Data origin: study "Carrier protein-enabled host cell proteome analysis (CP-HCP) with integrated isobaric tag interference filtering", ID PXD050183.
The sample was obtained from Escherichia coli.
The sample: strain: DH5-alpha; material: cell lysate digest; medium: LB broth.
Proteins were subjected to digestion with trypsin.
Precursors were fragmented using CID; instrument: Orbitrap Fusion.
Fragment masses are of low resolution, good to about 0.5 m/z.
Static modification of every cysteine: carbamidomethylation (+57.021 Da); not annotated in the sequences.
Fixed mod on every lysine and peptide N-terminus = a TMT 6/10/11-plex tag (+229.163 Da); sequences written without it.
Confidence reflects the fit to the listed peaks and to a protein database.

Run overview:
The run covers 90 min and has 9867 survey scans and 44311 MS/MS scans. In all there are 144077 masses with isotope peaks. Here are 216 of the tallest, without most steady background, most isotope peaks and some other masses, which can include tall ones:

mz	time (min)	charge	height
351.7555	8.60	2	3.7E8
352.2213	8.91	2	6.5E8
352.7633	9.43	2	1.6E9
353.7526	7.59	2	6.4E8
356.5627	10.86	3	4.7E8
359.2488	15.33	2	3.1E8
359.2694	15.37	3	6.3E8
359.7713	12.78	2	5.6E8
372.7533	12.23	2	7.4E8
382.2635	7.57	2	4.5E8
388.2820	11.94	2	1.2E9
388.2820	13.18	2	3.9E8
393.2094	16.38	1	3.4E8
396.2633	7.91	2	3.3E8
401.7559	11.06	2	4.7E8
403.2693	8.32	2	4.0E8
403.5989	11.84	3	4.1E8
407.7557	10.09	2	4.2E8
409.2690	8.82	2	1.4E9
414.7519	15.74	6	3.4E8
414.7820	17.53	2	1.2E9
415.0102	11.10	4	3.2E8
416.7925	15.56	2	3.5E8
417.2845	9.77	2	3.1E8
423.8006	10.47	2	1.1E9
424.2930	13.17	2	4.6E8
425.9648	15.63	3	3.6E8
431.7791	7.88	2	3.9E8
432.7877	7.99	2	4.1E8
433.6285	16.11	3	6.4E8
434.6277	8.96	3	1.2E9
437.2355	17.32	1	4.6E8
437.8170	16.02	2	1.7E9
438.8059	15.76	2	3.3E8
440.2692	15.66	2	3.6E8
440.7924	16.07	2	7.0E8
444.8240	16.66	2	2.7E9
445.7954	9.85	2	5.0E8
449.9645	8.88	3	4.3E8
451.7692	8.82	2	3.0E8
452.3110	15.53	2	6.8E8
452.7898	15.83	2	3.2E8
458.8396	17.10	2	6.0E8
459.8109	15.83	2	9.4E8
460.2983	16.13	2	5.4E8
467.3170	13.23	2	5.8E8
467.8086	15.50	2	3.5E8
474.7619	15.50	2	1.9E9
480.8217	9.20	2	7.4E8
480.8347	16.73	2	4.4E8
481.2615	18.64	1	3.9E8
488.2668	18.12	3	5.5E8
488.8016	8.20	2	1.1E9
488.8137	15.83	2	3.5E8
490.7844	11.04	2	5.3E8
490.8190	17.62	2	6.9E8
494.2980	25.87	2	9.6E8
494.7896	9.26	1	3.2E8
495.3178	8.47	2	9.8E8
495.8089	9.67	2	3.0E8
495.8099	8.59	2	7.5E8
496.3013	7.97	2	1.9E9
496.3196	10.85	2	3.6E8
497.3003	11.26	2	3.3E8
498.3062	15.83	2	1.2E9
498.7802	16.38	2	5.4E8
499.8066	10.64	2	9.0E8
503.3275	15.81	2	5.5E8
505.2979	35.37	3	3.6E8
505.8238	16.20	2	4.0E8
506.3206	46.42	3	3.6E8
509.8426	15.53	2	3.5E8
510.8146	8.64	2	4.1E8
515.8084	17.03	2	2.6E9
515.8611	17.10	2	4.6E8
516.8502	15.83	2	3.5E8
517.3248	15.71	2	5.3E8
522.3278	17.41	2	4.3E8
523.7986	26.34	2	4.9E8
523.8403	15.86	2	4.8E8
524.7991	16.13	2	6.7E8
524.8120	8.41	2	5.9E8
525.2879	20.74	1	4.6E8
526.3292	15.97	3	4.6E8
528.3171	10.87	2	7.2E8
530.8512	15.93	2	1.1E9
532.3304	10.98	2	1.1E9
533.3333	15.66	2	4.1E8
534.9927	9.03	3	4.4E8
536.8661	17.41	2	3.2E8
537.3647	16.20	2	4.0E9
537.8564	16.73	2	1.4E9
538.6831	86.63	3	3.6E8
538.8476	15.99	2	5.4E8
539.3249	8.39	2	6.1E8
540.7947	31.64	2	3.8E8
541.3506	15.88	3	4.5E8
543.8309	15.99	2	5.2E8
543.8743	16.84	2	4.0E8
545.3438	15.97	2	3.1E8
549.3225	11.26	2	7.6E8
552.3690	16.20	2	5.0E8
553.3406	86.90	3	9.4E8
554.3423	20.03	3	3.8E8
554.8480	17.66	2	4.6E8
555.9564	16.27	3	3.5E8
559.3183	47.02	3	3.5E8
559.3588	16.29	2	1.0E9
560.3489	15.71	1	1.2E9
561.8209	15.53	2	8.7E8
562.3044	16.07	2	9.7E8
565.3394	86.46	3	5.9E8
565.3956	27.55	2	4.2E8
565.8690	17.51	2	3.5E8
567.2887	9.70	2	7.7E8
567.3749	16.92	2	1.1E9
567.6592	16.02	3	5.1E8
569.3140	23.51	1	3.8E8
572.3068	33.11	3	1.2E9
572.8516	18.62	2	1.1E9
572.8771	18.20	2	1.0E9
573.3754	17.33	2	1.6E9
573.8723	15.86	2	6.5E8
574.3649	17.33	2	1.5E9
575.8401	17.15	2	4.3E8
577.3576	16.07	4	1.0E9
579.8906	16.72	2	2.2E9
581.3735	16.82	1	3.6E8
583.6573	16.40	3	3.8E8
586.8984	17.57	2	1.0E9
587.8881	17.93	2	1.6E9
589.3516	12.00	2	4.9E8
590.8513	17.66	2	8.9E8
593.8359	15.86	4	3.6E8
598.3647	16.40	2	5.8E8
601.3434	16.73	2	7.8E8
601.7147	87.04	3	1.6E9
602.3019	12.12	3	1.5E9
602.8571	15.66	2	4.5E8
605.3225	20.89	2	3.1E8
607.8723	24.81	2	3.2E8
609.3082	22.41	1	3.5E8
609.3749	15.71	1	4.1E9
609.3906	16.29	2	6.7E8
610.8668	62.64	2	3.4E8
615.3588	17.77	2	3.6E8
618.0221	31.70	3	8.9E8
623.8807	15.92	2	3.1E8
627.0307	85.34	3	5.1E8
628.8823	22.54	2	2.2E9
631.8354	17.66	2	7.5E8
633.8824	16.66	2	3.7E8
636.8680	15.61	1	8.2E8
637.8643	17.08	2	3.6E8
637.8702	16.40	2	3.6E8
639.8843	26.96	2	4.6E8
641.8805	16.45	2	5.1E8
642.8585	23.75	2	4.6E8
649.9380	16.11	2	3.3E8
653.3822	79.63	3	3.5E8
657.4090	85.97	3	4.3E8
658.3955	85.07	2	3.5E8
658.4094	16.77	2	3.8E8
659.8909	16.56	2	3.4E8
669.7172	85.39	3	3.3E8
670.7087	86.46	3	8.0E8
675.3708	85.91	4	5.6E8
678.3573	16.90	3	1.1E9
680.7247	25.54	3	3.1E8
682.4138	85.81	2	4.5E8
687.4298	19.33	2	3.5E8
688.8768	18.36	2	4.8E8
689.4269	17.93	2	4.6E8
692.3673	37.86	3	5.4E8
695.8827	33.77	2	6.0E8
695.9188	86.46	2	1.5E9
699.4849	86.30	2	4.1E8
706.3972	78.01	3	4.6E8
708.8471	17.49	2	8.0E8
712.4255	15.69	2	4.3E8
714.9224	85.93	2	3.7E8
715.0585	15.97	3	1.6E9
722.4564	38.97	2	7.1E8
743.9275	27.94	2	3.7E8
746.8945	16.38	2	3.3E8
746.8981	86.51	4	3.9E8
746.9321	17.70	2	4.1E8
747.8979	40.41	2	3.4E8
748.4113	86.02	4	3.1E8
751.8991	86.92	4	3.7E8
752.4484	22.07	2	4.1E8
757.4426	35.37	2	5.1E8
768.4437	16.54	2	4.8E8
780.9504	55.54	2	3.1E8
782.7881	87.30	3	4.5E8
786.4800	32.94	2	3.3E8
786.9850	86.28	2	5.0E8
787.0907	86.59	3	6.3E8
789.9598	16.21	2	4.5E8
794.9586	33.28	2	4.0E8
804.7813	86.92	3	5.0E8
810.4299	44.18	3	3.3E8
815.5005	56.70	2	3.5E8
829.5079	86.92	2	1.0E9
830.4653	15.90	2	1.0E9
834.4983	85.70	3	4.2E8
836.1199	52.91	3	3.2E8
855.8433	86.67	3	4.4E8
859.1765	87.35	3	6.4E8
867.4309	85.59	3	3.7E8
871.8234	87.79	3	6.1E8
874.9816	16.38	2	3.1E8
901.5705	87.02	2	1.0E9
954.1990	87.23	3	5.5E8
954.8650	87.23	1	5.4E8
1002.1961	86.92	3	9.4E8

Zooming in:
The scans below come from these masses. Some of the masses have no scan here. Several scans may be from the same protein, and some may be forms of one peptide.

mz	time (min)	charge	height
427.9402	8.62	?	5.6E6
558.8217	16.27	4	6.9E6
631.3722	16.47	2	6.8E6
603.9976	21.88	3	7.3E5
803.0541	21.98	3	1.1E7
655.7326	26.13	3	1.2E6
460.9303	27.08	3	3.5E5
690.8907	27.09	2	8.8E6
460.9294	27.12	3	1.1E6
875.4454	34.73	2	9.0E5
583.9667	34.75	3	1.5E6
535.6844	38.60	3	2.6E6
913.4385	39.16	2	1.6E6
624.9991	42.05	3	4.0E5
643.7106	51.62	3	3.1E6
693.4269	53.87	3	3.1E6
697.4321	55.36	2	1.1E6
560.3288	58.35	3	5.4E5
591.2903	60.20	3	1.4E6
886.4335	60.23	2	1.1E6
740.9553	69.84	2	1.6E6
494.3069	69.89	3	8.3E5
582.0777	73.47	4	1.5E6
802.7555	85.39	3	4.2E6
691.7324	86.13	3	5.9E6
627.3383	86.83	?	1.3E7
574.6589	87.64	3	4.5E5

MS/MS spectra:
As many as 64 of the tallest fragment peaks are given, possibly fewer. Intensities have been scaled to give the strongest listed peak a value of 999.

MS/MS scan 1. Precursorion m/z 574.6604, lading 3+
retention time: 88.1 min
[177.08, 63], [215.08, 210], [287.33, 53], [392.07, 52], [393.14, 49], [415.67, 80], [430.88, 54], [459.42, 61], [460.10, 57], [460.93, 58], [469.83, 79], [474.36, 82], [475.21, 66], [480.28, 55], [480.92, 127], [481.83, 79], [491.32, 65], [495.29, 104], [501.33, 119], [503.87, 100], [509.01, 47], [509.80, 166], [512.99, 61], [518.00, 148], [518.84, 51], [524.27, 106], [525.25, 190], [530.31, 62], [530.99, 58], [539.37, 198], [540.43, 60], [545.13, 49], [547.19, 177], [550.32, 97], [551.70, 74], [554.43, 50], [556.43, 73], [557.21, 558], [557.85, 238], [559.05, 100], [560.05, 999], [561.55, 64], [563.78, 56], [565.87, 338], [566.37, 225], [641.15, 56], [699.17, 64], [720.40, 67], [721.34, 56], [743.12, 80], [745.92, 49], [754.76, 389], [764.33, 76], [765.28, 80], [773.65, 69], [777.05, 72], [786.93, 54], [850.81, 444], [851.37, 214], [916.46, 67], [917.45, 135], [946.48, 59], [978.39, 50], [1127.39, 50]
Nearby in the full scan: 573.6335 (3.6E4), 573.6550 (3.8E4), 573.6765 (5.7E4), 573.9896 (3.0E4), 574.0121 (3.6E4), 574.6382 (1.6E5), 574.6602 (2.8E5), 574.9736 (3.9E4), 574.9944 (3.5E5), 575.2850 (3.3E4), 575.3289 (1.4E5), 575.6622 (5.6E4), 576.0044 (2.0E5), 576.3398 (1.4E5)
Candidate peptides: unassigned

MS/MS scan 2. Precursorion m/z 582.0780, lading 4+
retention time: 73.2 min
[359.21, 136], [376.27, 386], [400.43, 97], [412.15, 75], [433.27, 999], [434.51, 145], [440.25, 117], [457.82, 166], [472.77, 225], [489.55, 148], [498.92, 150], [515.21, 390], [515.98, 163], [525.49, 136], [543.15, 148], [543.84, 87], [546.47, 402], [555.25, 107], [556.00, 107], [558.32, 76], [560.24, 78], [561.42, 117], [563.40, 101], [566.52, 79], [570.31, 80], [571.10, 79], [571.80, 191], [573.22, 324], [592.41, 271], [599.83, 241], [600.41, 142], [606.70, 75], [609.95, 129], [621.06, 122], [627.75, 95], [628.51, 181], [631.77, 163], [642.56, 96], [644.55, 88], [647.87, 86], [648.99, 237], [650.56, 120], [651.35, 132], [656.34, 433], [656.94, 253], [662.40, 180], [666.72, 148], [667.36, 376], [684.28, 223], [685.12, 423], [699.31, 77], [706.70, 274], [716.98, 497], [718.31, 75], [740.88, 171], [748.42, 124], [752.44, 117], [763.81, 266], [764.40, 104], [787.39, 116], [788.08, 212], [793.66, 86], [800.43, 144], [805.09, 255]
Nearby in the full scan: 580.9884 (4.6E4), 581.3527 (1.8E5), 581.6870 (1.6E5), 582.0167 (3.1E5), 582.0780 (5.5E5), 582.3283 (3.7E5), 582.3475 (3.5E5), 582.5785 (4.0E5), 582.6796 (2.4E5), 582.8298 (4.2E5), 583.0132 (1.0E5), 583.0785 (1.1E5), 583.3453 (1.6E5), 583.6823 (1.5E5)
Candidate peptides:
  FALTHDDLPQLQHFGK (confidence 99%)
Protein: Pyridoxal phosphate phosphatase YbhA (ybhA, P21829)
Fragment assignments: 376.27: y1, 400.43: b5^2+, 433.27: y2, 515.21: b7^2+, 561.42: b3, 571.80: b8^2+, 592.41: y8^2+, 648.99: y9^2+, 662.40: b4, 699.31: y4-H2O, 740.88: b11^2+, 805.09: b12^2+

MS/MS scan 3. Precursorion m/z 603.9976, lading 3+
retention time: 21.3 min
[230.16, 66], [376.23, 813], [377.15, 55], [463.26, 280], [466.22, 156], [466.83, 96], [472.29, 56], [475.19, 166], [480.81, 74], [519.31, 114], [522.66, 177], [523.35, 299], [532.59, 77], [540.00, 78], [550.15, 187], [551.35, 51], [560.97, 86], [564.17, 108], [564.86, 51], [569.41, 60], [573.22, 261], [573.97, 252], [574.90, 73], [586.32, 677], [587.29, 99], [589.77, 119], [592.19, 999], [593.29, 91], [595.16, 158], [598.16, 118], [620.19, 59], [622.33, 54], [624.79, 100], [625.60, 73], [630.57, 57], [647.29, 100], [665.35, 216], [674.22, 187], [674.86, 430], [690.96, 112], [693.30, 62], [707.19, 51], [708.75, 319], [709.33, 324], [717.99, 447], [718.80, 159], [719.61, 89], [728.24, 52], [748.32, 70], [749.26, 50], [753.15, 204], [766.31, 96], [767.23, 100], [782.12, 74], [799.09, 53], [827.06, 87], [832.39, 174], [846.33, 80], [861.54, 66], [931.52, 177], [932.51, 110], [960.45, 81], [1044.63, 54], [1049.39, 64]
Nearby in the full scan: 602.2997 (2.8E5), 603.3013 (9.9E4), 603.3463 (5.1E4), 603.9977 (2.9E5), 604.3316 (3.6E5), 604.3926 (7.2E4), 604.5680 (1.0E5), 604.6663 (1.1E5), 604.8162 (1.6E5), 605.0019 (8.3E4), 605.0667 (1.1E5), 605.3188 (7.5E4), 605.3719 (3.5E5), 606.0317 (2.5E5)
Candidate peptides:
  ECEAIVLTDSSK (confidence 99%)
Protein: Uncharacterized HTH-type transcriptional regulator YciT (yciT, P76034)
Fragment assignments: 376.23: y1, 377.15: y1 13C, 463.26: y2, 466.22: b6^2+, 480.81: y7-H2O^2+, 519.31: b2, 522.66: b7^2+, 598.16: precursor-H2O^3+, 620.19: a3, 647.29: y4-H2O, 665.35: y4, 674.22: b10^2+, 708.75: b11-H2O^2+, 717.99: b11^2+, 748.32: y5-H2O, 766.31: y5, 832.39: b5, 861.54: y6-H2O, 931.52: b6, 932.51: b6 13C, 1044.63: b7

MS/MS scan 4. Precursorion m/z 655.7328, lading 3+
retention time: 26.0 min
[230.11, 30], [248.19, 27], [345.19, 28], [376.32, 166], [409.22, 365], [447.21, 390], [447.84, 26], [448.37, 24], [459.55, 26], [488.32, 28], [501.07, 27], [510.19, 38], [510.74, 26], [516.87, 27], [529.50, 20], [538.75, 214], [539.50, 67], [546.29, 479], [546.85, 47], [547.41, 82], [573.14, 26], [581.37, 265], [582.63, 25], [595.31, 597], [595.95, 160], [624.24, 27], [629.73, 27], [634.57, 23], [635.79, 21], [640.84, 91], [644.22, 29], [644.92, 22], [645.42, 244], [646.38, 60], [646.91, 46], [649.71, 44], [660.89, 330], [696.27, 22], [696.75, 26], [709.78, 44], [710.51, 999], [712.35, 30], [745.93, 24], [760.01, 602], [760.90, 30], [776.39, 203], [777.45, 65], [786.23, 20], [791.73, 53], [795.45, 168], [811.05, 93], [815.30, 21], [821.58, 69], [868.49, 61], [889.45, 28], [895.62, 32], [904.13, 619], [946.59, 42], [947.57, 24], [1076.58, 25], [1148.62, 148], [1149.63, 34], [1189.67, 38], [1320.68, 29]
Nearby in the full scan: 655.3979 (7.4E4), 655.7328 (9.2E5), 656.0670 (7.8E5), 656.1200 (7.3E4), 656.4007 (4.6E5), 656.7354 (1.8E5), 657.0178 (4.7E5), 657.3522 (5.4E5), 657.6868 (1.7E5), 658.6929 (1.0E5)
Candidate peptides:
  DKDTTGLMVVAK (confidence 99%)
Protein: Ribosomal large subunit pseudouridine synthase D (rluD, Q8X9F0)
Fragment assignments: 345.19: b1, 376.32: y1, 409.22: b3^2+, 447.21: y2, 510.19: b5^2+, 538.75: b6^2+, 546.29: y3, 595.31: b7^2+, 645.42: y4, 646.38: y4 13C, 660.89: b8^2+, 710.51: b9^2+, 760.01: b10^2+, 776.39: y5, 777.45: y5 13C, 795.45: b11^2+, 811.05: y11^2+, 889.45: y6, 946.59: y7, 947.57: y7 13C, 1076.58: b6, 1148.62: y9, 1149.63: y9 13C, 1189.67: b7, 1320.68: b8

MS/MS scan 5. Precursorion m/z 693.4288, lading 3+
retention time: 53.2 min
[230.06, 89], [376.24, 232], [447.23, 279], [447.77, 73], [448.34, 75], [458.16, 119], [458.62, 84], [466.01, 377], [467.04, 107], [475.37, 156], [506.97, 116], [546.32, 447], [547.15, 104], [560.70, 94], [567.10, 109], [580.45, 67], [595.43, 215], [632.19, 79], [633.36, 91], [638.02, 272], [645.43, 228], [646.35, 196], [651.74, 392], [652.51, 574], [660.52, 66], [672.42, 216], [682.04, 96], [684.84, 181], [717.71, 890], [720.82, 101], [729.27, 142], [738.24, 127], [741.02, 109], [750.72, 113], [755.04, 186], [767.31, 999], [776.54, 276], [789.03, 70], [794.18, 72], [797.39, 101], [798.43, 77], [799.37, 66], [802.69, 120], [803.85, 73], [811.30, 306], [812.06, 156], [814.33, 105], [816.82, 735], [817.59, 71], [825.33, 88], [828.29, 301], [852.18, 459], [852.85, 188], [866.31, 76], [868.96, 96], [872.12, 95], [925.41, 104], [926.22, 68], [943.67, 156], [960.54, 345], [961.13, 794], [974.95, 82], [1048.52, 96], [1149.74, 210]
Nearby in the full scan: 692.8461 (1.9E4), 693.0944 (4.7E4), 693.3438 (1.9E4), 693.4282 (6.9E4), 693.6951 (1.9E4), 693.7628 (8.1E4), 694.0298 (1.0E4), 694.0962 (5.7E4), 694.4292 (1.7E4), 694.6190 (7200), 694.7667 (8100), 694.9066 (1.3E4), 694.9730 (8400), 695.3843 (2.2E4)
Relative to scan 4, this peptide measures about 113.09 Da heavier. The peaks in common include that scan's y1, y2, y3, y4, y5 and y11^2+. Moved by the same mass, divided by the ion's charge: that scan's b1 to 458.16 (b2 here), b3^2+ to 466.01 (b4^2+ here), b5^2+ to 567.10 (b6^2+ here), b6^2+ to 595.43 (b7^2+ here), b7^2+ to 651.74 (b8^2+ here).
Candidate peptides:
  LDKDTTGLMVVAK (confidence 99%)
Protein: Ribosomal large subunit pseudouridine synthase D (rluD, Q8X9F0)
Fragment assignments: 376.24: y1, 447.23: y2, 458.16: b2, 466.01: b4^2+, 546.32: y3, 547.15: y3 13C, 567.10: b6^2+, 595.43: b7^2+, 632.19: y10^2+, 645.43: y4, 651.74: b8^2+, 717.71: b9^2+, 767.31: b10^2+, 776.54: y5, 811.30: y11^2+, 816.82: b11^2+, 852.18: b12^2+, 868.96: y12^2+

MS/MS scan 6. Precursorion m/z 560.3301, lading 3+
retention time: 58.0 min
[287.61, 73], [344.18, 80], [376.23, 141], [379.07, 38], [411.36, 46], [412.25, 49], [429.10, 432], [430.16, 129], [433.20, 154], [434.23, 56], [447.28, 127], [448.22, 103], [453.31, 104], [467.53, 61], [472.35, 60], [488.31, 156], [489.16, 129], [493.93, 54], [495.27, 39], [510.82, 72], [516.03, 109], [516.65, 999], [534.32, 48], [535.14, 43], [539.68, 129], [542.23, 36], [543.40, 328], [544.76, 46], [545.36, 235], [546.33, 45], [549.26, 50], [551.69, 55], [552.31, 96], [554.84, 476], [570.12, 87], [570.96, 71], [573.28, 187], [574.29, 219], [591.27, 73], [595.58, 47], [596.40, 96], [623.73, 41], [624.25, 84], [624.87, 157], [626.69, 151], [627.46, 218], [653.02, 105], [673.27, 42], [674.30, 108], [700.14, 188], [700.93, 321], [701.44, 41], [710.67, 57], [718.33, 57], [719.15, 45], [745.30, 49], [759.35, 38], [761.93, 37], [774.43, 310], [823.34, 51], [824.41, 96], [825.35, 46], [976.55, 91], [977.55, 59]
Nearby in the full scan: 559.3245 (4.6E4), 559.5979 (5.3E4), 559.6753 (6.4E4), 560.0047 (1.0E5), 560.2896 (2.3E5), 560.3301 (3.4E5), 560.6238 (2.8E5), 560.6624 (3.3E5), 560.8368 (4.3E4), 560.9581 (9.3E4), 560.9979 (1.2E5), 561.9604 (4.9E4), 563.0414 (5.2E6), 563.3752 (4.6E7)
Candidate peptides: unknown

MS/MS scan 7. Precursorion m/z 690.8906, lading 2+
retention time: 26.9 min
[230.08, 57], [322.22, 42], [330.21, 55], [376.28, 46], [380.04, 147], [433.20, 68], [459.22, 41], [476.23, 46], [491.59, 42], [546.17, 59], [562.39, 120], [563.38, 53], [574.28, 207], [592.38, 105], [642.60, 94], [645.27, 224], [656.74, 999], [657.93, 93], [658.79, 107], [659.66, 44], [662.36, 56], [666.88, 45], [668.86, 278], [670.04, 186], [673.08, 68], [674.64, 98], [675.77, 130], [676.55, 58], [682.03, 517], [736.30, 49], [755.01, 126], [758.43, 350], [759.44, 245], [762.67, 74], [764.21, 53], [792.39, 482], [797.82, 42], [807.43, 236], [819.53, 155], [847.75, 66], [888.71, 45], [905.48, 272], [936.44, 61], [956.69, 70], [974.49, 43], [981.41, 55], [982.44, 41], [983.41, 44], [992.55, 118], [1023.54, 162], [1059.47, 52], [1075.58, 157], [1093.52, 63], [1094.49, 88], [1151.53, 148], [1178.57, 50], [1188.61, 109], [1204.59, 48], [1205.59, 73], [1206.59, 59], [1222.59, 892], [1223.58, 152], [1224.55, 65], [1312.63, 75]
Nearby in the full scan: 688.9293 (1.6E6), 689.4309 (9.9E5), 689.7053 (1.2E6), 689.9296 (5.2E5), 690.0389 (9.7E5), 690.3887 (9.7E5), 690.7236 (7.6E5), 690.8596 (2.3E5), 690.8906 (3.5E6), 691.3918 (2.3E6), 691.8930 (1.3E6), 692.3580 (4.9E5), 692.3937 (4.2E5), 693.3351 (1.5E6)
Candidate peptides:
  GASEAFISTLR (confidence 99%)
Protein: Ribosomal large subunit pseudouridine synthase D (rluD, Q8X9F0)
Fragment assignments: 330.21: a2, 459.22: y4-NH3, 476.23: y4, 574.28: b4, 645.27: b5, 682.03: precursor-H2O^2+, 736.30: y6, 792.39: b6, 807.43: y7, 905.48: b7, 936.44: y8, 974.49: b8-H2O, 992.55: b8, 1023.54: y9, 1075.58: b9-H2O, 1093.52: b9, 1094.49: y10, 1188.61: b10-H2O, 1206.59: b10

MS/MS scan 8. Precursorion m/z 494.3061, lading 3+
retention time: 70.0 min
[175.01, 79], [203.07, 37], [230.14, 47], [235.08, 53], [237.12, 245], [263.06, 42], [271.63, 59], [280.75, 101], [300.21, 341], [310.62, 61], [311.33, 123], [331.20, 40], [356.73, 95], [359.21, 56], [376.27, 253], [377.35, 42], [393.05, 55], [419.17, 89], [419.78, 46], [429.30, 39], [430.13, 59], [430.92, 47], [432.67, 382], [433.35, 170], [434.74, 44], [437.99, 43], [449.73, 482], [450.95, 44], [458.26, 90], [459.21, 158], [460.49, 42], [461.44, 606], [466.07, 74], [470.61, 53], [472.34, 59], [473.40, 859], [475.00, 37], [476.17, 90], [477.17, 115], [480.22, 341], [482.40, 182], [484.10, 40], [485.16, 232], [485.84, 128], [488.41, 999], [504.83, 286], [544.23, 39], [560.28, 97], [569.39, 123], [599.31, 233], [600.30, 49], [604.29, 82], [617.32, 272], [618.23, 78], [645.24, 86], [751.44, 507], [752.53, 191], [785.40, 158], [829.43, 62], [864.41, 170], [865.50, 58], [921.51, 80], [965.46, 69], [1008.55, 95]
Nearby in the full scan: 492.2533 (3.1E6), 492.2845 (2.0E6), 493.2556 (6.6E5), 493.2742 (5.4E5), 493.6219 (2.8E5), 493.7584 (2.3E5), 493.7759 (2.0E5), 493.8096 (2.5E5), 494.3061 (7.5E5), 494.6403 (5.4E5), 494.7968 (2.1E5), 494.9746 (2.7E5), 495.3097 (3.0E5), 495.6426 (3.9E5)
Candidate peptides:
  FVAGFIGSPK (confidence 99%)
Protein: Maltose/maltodextrin import ATP-binding protein MalK (malK, P68188)
Fragment assignments: 237.12: y2^2+, 280.75: y3^2+, 356.73: y5-H2O^2+, 359.21: y1-NH3, 376.27: y1, 432.67: b6^2+, 458.26: b2-H2O, 461.44: b7^2+, 473.40: y2, 476.17: b2, 488.41: precursor-H2O^3+, 504.83: b8^2+, 560.28: y3, 599.31: y4-H2O, 600.30: y4-H2O 13C, 604.29: b4, 617.32: y4, 618.23: y4 13C, 751.44: b5, 752.53: b5 13C, 864.41: b6, 865.50: b6 13C, 921.51: b7, 1008.55: b8

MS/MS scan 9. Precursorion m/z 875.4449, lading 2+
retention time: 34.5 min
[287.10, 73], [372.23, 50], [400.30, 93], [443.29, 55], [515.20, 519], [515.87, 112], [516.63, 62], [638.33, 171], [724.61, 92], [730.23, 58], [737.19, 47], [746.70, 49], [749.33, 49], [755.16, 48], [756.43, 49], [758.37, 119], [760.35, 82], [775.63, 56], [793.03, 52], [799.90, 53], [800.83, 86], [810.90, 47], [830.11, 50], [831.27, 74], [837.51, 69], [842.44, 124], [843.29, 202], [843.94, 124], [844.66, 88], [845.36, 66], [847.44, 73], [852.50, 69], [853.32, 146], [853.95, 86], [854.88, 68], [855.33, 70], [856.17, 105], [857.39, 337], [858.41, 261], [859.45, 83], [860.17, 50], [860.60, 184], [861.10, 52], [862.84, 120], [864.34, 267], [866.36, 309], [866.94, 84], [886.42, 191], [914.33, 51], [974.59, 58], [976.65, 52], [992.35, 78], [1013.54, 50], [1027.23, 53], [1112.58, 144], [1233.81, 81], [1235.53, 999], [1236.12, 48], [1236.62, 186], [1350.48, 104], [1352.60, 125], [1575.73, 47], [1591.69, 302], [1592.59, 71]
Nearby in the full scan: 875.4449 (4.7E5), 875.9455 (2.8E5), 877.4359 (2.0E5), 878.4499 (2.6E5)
Candidate peptides:
  GIDGWQPETGFTGR (confidence 99%)
Protein: Uncharacterized HTH-type transcriptional regulator YciT (yciT, P76034)
Fragment assignments: 287.10: b1, 372.23: a2, 400.30: b2, 515.20: b3, 638.33: y6, 749.33: y7-H2O, 758.37: b5, 847.44: y8-NH3, 864.34: y8, 866.36: precursor-H2O^2+, 886.42: b6, 992.35: y9, 1112.58: b8, 1235.53: y11, 1350.48: y12, 1575.73: b13

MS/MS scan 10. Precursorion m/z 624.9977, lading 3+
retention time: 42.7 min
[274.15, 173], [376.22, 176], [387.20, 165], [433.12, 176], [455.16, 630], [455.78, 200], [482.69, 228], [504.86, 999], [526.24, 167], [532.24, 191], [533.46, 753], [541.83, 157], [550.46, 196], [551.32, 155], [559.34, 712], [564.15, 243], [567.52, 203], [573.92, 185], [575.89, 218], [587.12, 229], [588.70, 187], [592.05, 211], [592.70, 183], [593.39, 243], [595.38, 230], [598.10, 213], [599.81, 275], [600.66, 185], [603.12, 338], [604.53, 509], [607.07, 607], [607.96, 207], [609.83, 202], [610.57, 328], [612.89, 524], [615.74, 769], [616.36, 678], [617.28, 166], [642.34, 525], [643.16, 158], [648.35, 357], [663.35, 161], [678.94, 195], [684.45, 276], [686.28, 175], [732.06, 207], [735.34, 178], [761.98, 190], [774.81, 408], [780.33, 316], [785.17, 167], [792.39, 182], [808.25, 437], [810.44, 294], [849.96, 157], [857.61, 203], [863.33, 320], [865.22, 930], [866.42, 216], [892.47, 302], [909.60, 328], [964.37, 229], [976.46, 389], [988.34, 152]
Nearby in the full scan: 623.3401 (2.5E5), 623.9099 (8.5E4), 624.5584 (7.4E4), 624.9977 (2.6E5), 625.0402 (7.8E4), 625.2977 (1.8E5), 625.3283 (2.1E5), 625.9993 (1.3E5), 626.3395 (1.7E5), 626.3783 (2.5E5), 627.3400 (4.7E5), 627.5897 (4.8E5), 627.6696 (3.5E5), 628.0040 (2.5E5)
Candidate peptides:
  ELGIPAVVGCGDATER (confidence 90%)
Protein: Phosphoenolpyruvate synthase (ppsA, P23538)
Fragment assignments: 387.20: y3-H2O, 433.12: y8^2+, 482.69: y9^2+, 504.86: b8^2+, 532.24: y10^2+, 533.46: b9^2+, 604.53: b10-H2O^2+, 616.36: y12^2+, 642.34: b4, 643.16: b4 13C, 648.35: y6, 792.39: b6-H2O, 808.25: y7, 810.44: b6, 849.96: b15^2+, 865.22: y8, 866.42: y8 13C, 909.60: b7, 964.37: y9

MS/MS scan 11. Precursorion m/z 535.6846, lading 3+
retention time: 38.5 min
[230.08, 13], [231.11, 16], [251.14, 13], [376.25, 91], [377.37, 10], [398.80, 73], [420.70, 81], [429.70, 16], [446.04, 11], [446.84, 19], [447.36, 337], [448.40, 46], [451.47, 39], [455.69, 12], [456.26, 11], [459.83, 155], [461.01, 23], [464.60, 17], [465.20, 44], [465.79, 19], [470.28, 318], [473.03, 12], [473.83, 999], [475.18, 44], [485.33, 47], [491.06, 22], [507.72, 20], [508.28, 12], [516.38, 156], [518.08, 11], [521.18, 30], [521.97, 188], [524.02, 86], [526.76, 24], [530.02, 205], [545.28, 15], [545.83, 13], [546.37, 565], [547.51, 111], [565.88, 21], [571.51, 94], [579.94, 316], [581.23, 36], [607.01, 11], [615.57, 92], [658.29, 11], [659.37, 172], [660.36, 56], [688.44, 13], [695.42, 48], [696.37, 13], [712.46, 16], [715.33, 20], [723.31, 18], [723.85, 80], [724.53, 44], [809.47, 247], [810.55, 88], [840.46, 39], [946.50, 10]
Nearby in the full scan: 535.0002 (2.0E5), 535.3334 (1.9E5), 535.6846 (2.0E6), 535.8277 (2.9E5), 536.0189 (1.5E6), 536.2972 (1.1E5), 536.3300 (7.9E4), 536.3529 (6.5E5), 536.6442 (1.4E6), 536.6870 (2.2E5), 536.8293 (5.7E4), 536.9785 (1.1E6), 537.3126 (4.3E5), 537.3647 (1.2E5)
Candidate peptides:
  AALPLNHLVAK (confidence 99%)
Protein: Tryptophan synthase alpha chain (trpA, Q8X7B5)
Fragment assignments: 376.25: y1, 377.37: y1 13C, 398.80: y5^2+, 447.36: y2, 448.40: y2 13C, 473.83: b7^2+, 485.33: b3, 546.37: y3, 547.51: y3 13C, 579.94: b9^2+, 615.57: b10^2+, 659.37: y4, 660.36: y4 13C, 695.42: b5, 696.37: b5 13C, 809.47: b6, 810.55: b6 13C, 946.50: b7

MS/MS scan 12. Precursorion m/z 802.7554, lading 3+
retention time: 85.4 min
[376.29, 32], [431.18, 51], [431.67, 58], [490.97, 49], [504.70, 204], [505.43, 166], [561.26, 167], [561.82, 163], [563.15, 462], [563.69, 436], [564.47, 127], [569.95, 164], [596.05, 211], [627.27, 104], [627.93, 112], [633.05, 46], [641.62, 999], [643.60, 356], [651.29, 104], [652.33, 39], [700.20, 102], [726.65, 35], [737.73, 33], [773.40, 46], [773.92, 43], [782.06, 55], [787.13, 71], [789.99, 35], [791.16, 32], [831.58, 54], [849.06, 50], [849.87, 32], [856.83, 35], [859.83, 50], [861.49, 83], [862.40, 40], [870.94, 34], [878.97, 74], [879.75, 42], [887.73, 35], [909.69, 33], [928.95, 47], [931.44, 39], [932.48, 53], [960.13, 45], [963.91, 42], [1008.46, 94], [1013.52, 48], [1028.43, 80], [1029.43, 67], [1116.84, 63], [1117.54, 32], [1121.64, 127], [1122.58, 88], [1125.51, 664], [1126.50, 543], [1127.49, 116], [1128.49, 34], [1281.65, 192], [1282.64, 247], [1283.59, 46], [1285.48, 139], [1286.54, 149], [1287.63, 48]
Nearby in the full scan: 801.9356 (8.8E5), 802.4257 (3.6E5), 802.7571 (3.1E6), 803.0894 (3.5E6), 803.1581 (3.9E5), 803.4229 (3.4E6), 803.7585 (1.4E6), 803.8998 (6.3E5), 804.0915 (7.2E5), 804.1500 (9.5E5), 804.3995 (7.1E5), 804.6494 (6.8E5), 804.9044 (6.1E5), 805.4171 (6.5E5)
Candidate peptides:
  HNVAPIFICPPNADDDLLR (confidence 99%)
Protein: Tryptophan synthase alpha chain (trpA, Q8X7B5)
Fragment assignments: 431.18: b6^2+, 504.70: b7^2+, 561.26: b8^2+, 563.15: y10^2+, 641.62: b9^2+, 643.60: y11^2+, 651.29: b4, 652.33: b4 13C, 700.20: y12^2+, 773.40: y13^2+, 861.49: b6, 862.40: b6 13C, 931.44: y8, 1008.46: b7, 1028.43: y9, 1121.64: b8, 1122.58: b8 13C, 1125.51: y10, 1126.50: y10 13C, 1281.65: b9, 1285.48: y11

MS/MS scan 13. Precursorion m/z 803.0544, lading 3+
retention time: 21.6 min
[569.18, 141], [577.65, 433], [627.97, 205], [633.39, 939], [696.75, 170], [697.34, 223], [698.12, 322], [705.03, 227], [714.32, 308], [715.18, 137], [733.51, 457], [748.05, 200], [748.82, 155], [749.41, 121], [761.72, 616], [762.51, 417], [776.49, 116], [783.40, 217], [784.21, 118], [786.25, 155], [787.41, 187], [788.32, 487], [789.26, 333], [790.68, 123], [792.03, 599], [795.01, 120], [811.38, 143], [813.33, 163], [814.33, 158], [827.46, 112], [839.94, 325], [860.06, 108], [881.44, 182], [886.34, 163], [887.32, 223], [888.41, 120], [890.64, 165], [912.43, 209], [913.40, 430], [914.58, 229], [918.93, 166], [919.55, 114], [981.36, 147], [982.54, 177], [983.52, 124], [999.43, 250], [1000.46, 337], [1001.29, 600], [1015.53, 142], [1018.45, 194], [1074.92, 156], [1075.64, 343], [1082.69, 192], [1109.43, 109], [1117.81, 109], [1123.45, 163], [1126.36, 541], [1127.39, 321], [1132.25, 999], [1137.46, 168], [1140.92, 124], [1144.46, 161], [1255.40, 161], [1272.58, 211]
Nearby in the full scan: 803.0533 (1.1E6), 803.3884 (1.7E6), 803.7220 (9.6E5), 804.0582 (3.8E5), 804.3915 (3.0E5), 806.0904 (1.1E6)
Candidate peptides: unassigned

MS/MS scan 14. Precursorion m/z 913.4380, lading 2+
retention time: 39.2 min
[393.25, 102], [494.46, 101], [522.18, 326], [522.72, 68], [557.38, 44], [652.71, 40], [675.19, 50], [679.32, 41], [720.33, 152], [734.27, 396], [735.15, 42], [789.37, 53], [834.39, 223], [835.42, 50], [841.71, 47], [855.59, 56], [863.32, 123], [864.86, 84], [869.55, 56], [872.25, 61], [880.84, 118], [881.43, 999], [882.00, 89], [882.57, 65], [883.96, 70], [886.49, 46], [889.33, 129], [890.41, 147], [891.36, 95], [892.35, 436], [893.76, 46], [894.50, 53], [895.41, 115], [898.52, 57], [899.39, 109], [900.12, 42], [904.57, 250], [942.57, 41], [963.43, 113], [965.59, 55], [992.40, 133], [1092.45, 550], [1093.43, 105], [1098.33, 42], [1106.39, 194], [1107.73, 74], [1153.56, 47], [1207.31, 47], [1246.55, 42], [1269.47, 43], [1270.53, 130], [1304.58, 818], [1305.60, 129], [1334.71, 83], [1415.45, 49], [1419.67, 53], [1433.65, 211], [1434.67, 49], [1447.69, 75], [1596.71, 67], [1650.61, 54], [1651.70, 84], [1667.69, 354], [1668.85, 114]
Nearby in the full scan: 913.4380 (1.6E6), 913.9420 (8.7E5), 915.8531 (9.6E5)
Candidate peptides:
  YEPDEENPMLGFR (confidence 99%)
Protein: Phosphoenolpyruvate synthase (ppsA, P23538)
Fragment assignments: 393.25: b1, 522.18: b2, 652.71: y11^2+, 720.33: y6, 734.27: b4, 735.15: b4 13C, 834.39: y7, 863.32: b5, 904.57: precursor-H2O^2+, 963.43: y8, 992.40: b6, 1092.45: y9, 1093.43: y9 13C, 1106.39: b7, 1304.58: y11, 1305.60: y11 13C, 1334.71: b9, 1419.67: a10, 1433.65: y12, 1434.67: y12 13C, 1447.69: b10, 1651.70: b12

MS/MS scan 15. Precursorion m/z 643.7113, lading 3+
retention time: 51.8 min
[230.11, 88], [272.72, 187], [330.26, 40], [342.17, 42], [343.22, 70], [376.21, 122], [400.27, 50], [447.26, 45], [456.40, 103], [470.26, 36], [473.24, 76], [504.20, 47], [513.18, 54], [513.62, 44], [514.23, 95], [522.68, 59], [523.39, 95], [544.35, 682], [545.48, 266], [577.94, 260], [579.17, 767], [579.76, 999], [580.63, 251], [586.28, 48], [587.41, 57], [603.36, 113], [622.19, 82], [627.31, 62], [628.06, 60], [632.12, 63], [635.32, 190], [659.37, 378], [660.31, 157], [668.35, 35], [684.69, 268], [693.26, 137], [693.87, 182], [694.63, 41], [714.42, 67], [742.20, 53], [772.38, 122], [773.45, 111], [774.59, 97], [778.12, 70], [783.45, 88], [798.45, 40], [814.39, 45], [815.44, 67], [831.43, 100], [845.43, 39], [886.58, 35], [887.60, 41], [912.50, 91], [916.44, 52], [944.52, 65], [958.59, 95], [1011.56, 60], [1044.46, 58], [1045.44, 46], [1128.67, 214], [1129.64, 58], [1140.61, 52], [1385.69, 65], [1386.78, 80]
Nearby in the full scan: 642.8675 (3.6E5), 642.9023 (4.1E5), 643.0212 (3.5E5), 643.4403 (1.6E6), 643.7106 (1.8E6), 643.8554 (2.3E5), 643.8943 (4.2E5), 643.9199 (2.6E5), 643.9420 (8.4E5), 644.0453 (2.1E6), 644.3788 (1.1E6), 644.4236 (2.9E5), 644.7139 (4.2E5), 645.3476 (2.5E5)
Candidate peptides:
  DLQQTTQLLDPAK (confidence 99%)
Protein: Maltose operon periplasmic protein (malM, P03841)
Fragment assignments: 272.72: y3^2+, 330.26: y4^2+, 376.21: y1, 447.26: y2, 514.23: b7-H2O^2+ or b7-NH3^2+, 522.68: b7^2+, 544.35: y3, 545.48: y3 13C, 579.76: b8^2+, 586.28: b3, 659.37: y4, 660.31: y4 13C, 693.87: b10^2+, 714.42: b4, 772.38: y5, 798.45: b5-NH3, 815.44: b5, 916.44: b6, 1044.46: b7, 1045.44: b7 13C, 1140.61: b8-NH3, 1385.69: b10

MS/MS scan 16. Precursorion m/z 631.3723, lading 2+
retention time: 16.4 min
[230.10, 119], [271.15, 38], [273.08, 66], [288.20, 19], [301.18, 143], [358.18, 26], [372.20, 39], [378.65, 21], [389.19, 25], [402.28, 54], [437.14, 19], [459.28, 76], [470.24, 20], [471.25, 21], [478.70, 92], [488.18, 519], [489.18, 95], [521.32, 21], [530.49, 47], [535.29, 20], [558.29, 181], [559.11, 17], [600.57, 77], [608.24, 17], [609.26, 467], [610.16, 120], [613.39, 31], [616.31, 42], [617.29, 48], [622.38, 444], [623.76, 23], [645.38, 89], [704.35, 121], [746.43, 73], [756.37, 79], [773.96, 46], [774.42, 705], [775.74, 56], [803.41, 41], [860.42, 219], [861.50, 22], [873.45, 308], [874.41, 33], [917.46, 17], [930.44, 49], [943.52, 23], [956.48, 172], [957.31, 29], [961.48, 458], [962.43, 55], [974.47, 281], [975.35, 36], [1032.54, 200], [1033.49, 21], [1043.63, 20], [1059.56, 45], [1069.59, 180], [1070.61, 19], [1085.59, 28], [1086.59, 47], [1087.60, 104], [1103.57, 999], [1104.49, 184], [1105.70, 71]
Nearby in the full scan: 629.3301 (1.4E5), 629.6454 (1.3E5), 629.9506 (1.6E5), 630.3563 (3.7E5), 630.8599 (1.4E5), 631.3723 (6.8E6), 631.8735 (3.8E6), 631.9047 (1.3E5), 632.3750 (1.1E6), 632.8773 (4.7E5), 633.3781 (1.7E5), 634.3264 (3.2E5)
Candidate peptides:
  ATGVSEVTIR (confidence 99%)
Protein: Uncharacterized HTH-type transcriptional regulator YciT (yciT, P76034)
Fragment assignments: 271.15: y2-NH3, 273.08: a1, 288.20: y2, 301.18: b1, 372.20: y3-NH3, 389.19: y3, 459.28: b3, 470.24: y4-H2O, 471.25: y4-NH3, 488.18: y4, 489.18: y4 13C, 558.29: b4, 559.11: b4 13C, 617.29: y5, 622.38: precursor-H2O^2+, 645.38: b5, 704.35: y6, 746.43: a6, 756.37: b6-H2O, 774.42: b6, 803.41: y7, 860.42: y8, 861.50: y8 13C, 873.45: b7, 874.41: b7 13C, 943.52: y9-H2O, 956.48: b8-H2O, 957.31: b8-H2O 13C, 961.48: y9, 962.43: y9 13C, 974.47: b8, 975.35: b8 13C, 1059.56: a9, 1069.59: b9-H2O, 1087.60: b9

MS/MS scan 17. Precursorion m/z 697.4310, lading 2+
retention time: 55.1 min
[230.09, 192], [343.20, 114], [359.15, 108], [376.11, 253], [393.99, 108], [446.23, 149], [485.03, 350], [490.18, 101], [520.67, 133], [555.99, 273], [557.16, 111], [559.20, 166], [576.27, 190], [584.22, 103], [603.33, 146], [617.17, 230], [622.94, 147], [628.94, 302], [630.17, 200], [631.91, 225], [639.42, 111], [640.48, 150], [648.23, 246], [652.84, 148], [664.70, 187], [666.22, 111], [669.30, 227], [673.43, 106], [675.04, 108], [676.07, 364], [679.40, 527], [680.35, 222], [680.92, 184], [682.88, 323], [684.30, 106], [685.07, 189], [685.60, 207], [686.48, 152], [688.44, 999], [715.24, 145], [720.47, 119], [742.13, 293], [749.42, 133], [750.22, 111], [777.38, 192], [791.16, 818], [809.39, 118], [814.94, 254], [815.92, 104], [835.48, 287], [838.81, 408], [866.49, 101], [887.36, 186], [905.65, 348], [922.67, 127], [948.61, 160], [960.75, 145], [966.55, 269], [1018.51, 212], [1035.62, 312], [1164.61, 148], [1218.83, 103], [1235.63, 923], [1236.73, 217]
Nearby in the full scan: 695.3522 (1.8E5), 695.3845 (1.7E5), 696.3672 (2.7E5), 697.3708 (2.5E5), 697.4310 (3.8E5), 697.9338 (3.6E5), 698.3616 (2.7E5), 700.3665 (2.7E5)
Candidate peptides:
  ESLFAQLK (confidence 99%)
Protein: Tryptophan synthase alpha chain (trpA, Q8X7B5)
Fragment assignments: 359.15: b1, 376.11: y1, 446.23: b2, 559.20: b3, 749.42: a5, 777.38: b5, 835.48: y5, 887.36: b6-H2O, 905.65: b6, 948.61: y6, 1018.51: b7, 1035.62: y7

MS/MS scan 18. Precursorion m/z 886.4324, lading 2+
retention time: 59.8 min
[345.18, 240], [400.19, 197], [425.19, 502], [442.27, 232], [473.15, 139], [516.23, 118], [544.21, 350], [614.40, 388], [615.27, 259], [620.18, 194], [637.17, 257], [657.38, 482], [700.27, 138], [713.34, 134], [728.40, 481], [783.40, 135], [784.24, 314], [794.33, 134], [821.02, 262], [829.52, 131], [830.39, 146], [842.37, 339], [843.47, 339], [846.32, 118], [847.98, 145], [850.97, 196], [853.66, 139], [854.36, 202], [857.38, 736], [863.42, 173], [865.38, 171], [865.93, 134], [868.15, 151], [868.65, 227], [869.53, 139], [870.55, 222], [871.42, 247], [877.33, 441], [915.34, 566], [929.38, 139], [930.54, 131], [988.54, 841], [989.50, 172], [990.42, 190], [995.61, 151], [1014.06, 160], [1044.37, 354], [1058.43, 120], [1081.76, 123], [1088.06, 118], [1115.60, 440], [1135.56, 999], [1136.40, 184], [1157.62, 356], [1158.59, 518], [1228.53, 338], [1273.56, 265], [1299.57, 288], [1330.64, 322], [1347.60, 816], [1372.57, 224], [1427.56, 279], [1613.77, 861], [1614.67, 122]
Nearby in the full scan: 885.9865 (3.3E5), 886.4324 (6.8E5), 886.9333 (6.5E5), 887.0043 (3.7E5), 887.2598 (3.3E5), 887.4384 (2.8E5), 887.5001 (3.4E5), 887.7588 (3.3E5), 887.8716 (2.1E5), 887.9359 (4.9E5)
Candidate peptides:
  DQALAEMFPDYSR (confidence 99%)
Protein: Ribosomal large subunit pseudouridine synthase D (rluD, Q8X9F0)
Fragment assignments: 345.18: b1, 425.19: y3, 473.15: b2, 516.23: a3, 544.21: b3, 620.18: y5-NH3, 637.17: y5, 657.38: b4, 728.40: b5, 784.24: y6, 857.38: b6, 877.33: precursor-H2O^2+, 915.34: y7, 988.54: b7, 989.50: b7 13C, 1044.37: y8, 1115.60: y9, 1135.56: b8, 1136.40: b8 13C, 1228.53: y10, 1299.57: y11, 1330.64: b10-NH3, 1347.60: b10, 1427.56: y12

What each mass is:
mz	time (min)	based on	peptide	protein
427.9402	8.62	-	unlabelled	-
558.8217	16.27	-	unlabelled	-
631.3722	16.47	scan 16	ATGVSEVTIR	yciT
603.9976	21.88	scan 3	ECEAIVLTDSSK	yciT
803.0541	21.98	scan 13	unlabelled	-
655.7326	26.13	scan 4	DKDTTGLMVVAK	rluD
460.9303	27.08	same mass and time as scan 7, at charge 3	GASEAFISTLR	rluD
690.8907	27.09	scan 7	GASEAFISTLR	rluD
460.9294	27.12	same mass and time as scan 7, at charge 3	GASEAFISTLR	rluD
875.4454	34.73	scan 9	GIDGWQPETGFTGR	yciT
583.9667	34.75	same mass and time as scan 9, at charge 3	GIDGWQPETGFTGR	yciT
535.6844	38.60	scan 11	AALPLNHLVAK	trpA
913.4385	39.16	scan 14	YEPDEENPMLGFR	ppsA
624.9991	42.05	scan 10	ELGIPAVVGCGDATER	ppsA
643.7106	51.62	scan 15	DLQQTTQLLDPAK	malM
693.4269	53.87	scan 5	LDKDTTGLMVVAK	rluD
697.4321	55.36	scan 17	ESLFAQLK	trpA
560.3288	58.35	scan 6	unlabelled	-
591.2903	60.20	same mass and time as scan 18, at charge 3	DQALAEMFPDYSR	rluD
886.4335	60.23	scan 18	DQALAEMFPDYSR	rluD
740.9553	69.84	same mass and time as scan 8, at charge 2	FVAGFIGSPK	malK
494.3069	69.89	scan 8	FVAGFIGSPK	malK
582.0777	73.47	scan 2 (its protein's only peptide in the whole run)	FALTHDDLPQLQHFGK	ybhA (rests on one peptide)
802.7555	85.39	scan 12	HNVAPIFICPPNADDDLLR	trpA
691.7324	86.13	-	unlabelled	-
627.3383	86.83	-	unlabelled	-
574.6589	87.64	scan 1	unlabelled	-

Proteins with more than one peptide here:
- Scans 3, 9 and 16: 3 peptides of Uncharacterized HTH-type transcriptional regulator YciT (yciT, P76034). These scans cover residues 26-35, 166-179 and 194-205 of its 249 residues.
- Scans 4, 5, 7 and 18: 4 peptides of Ribosomal large subunit pseudouridine synthase D (rluD, Q8X9F0). These scans cover residues 21-33, 138-150 and 262-272 of its 326 residues.
- Scans 10 and 14: 2 peptides of Phosphoenolpyruvate synthase (ppsA, P23538). These scans cover residues 428-443 and 596-608 of its 792 residues.
- Scans 11, 12 and 17: 3 peptides of Tryptophan synthase alpha chain (trpA, Q8X7B5). These scans cover residues 5-12, 146-164 and 189-199 of its 268 residues.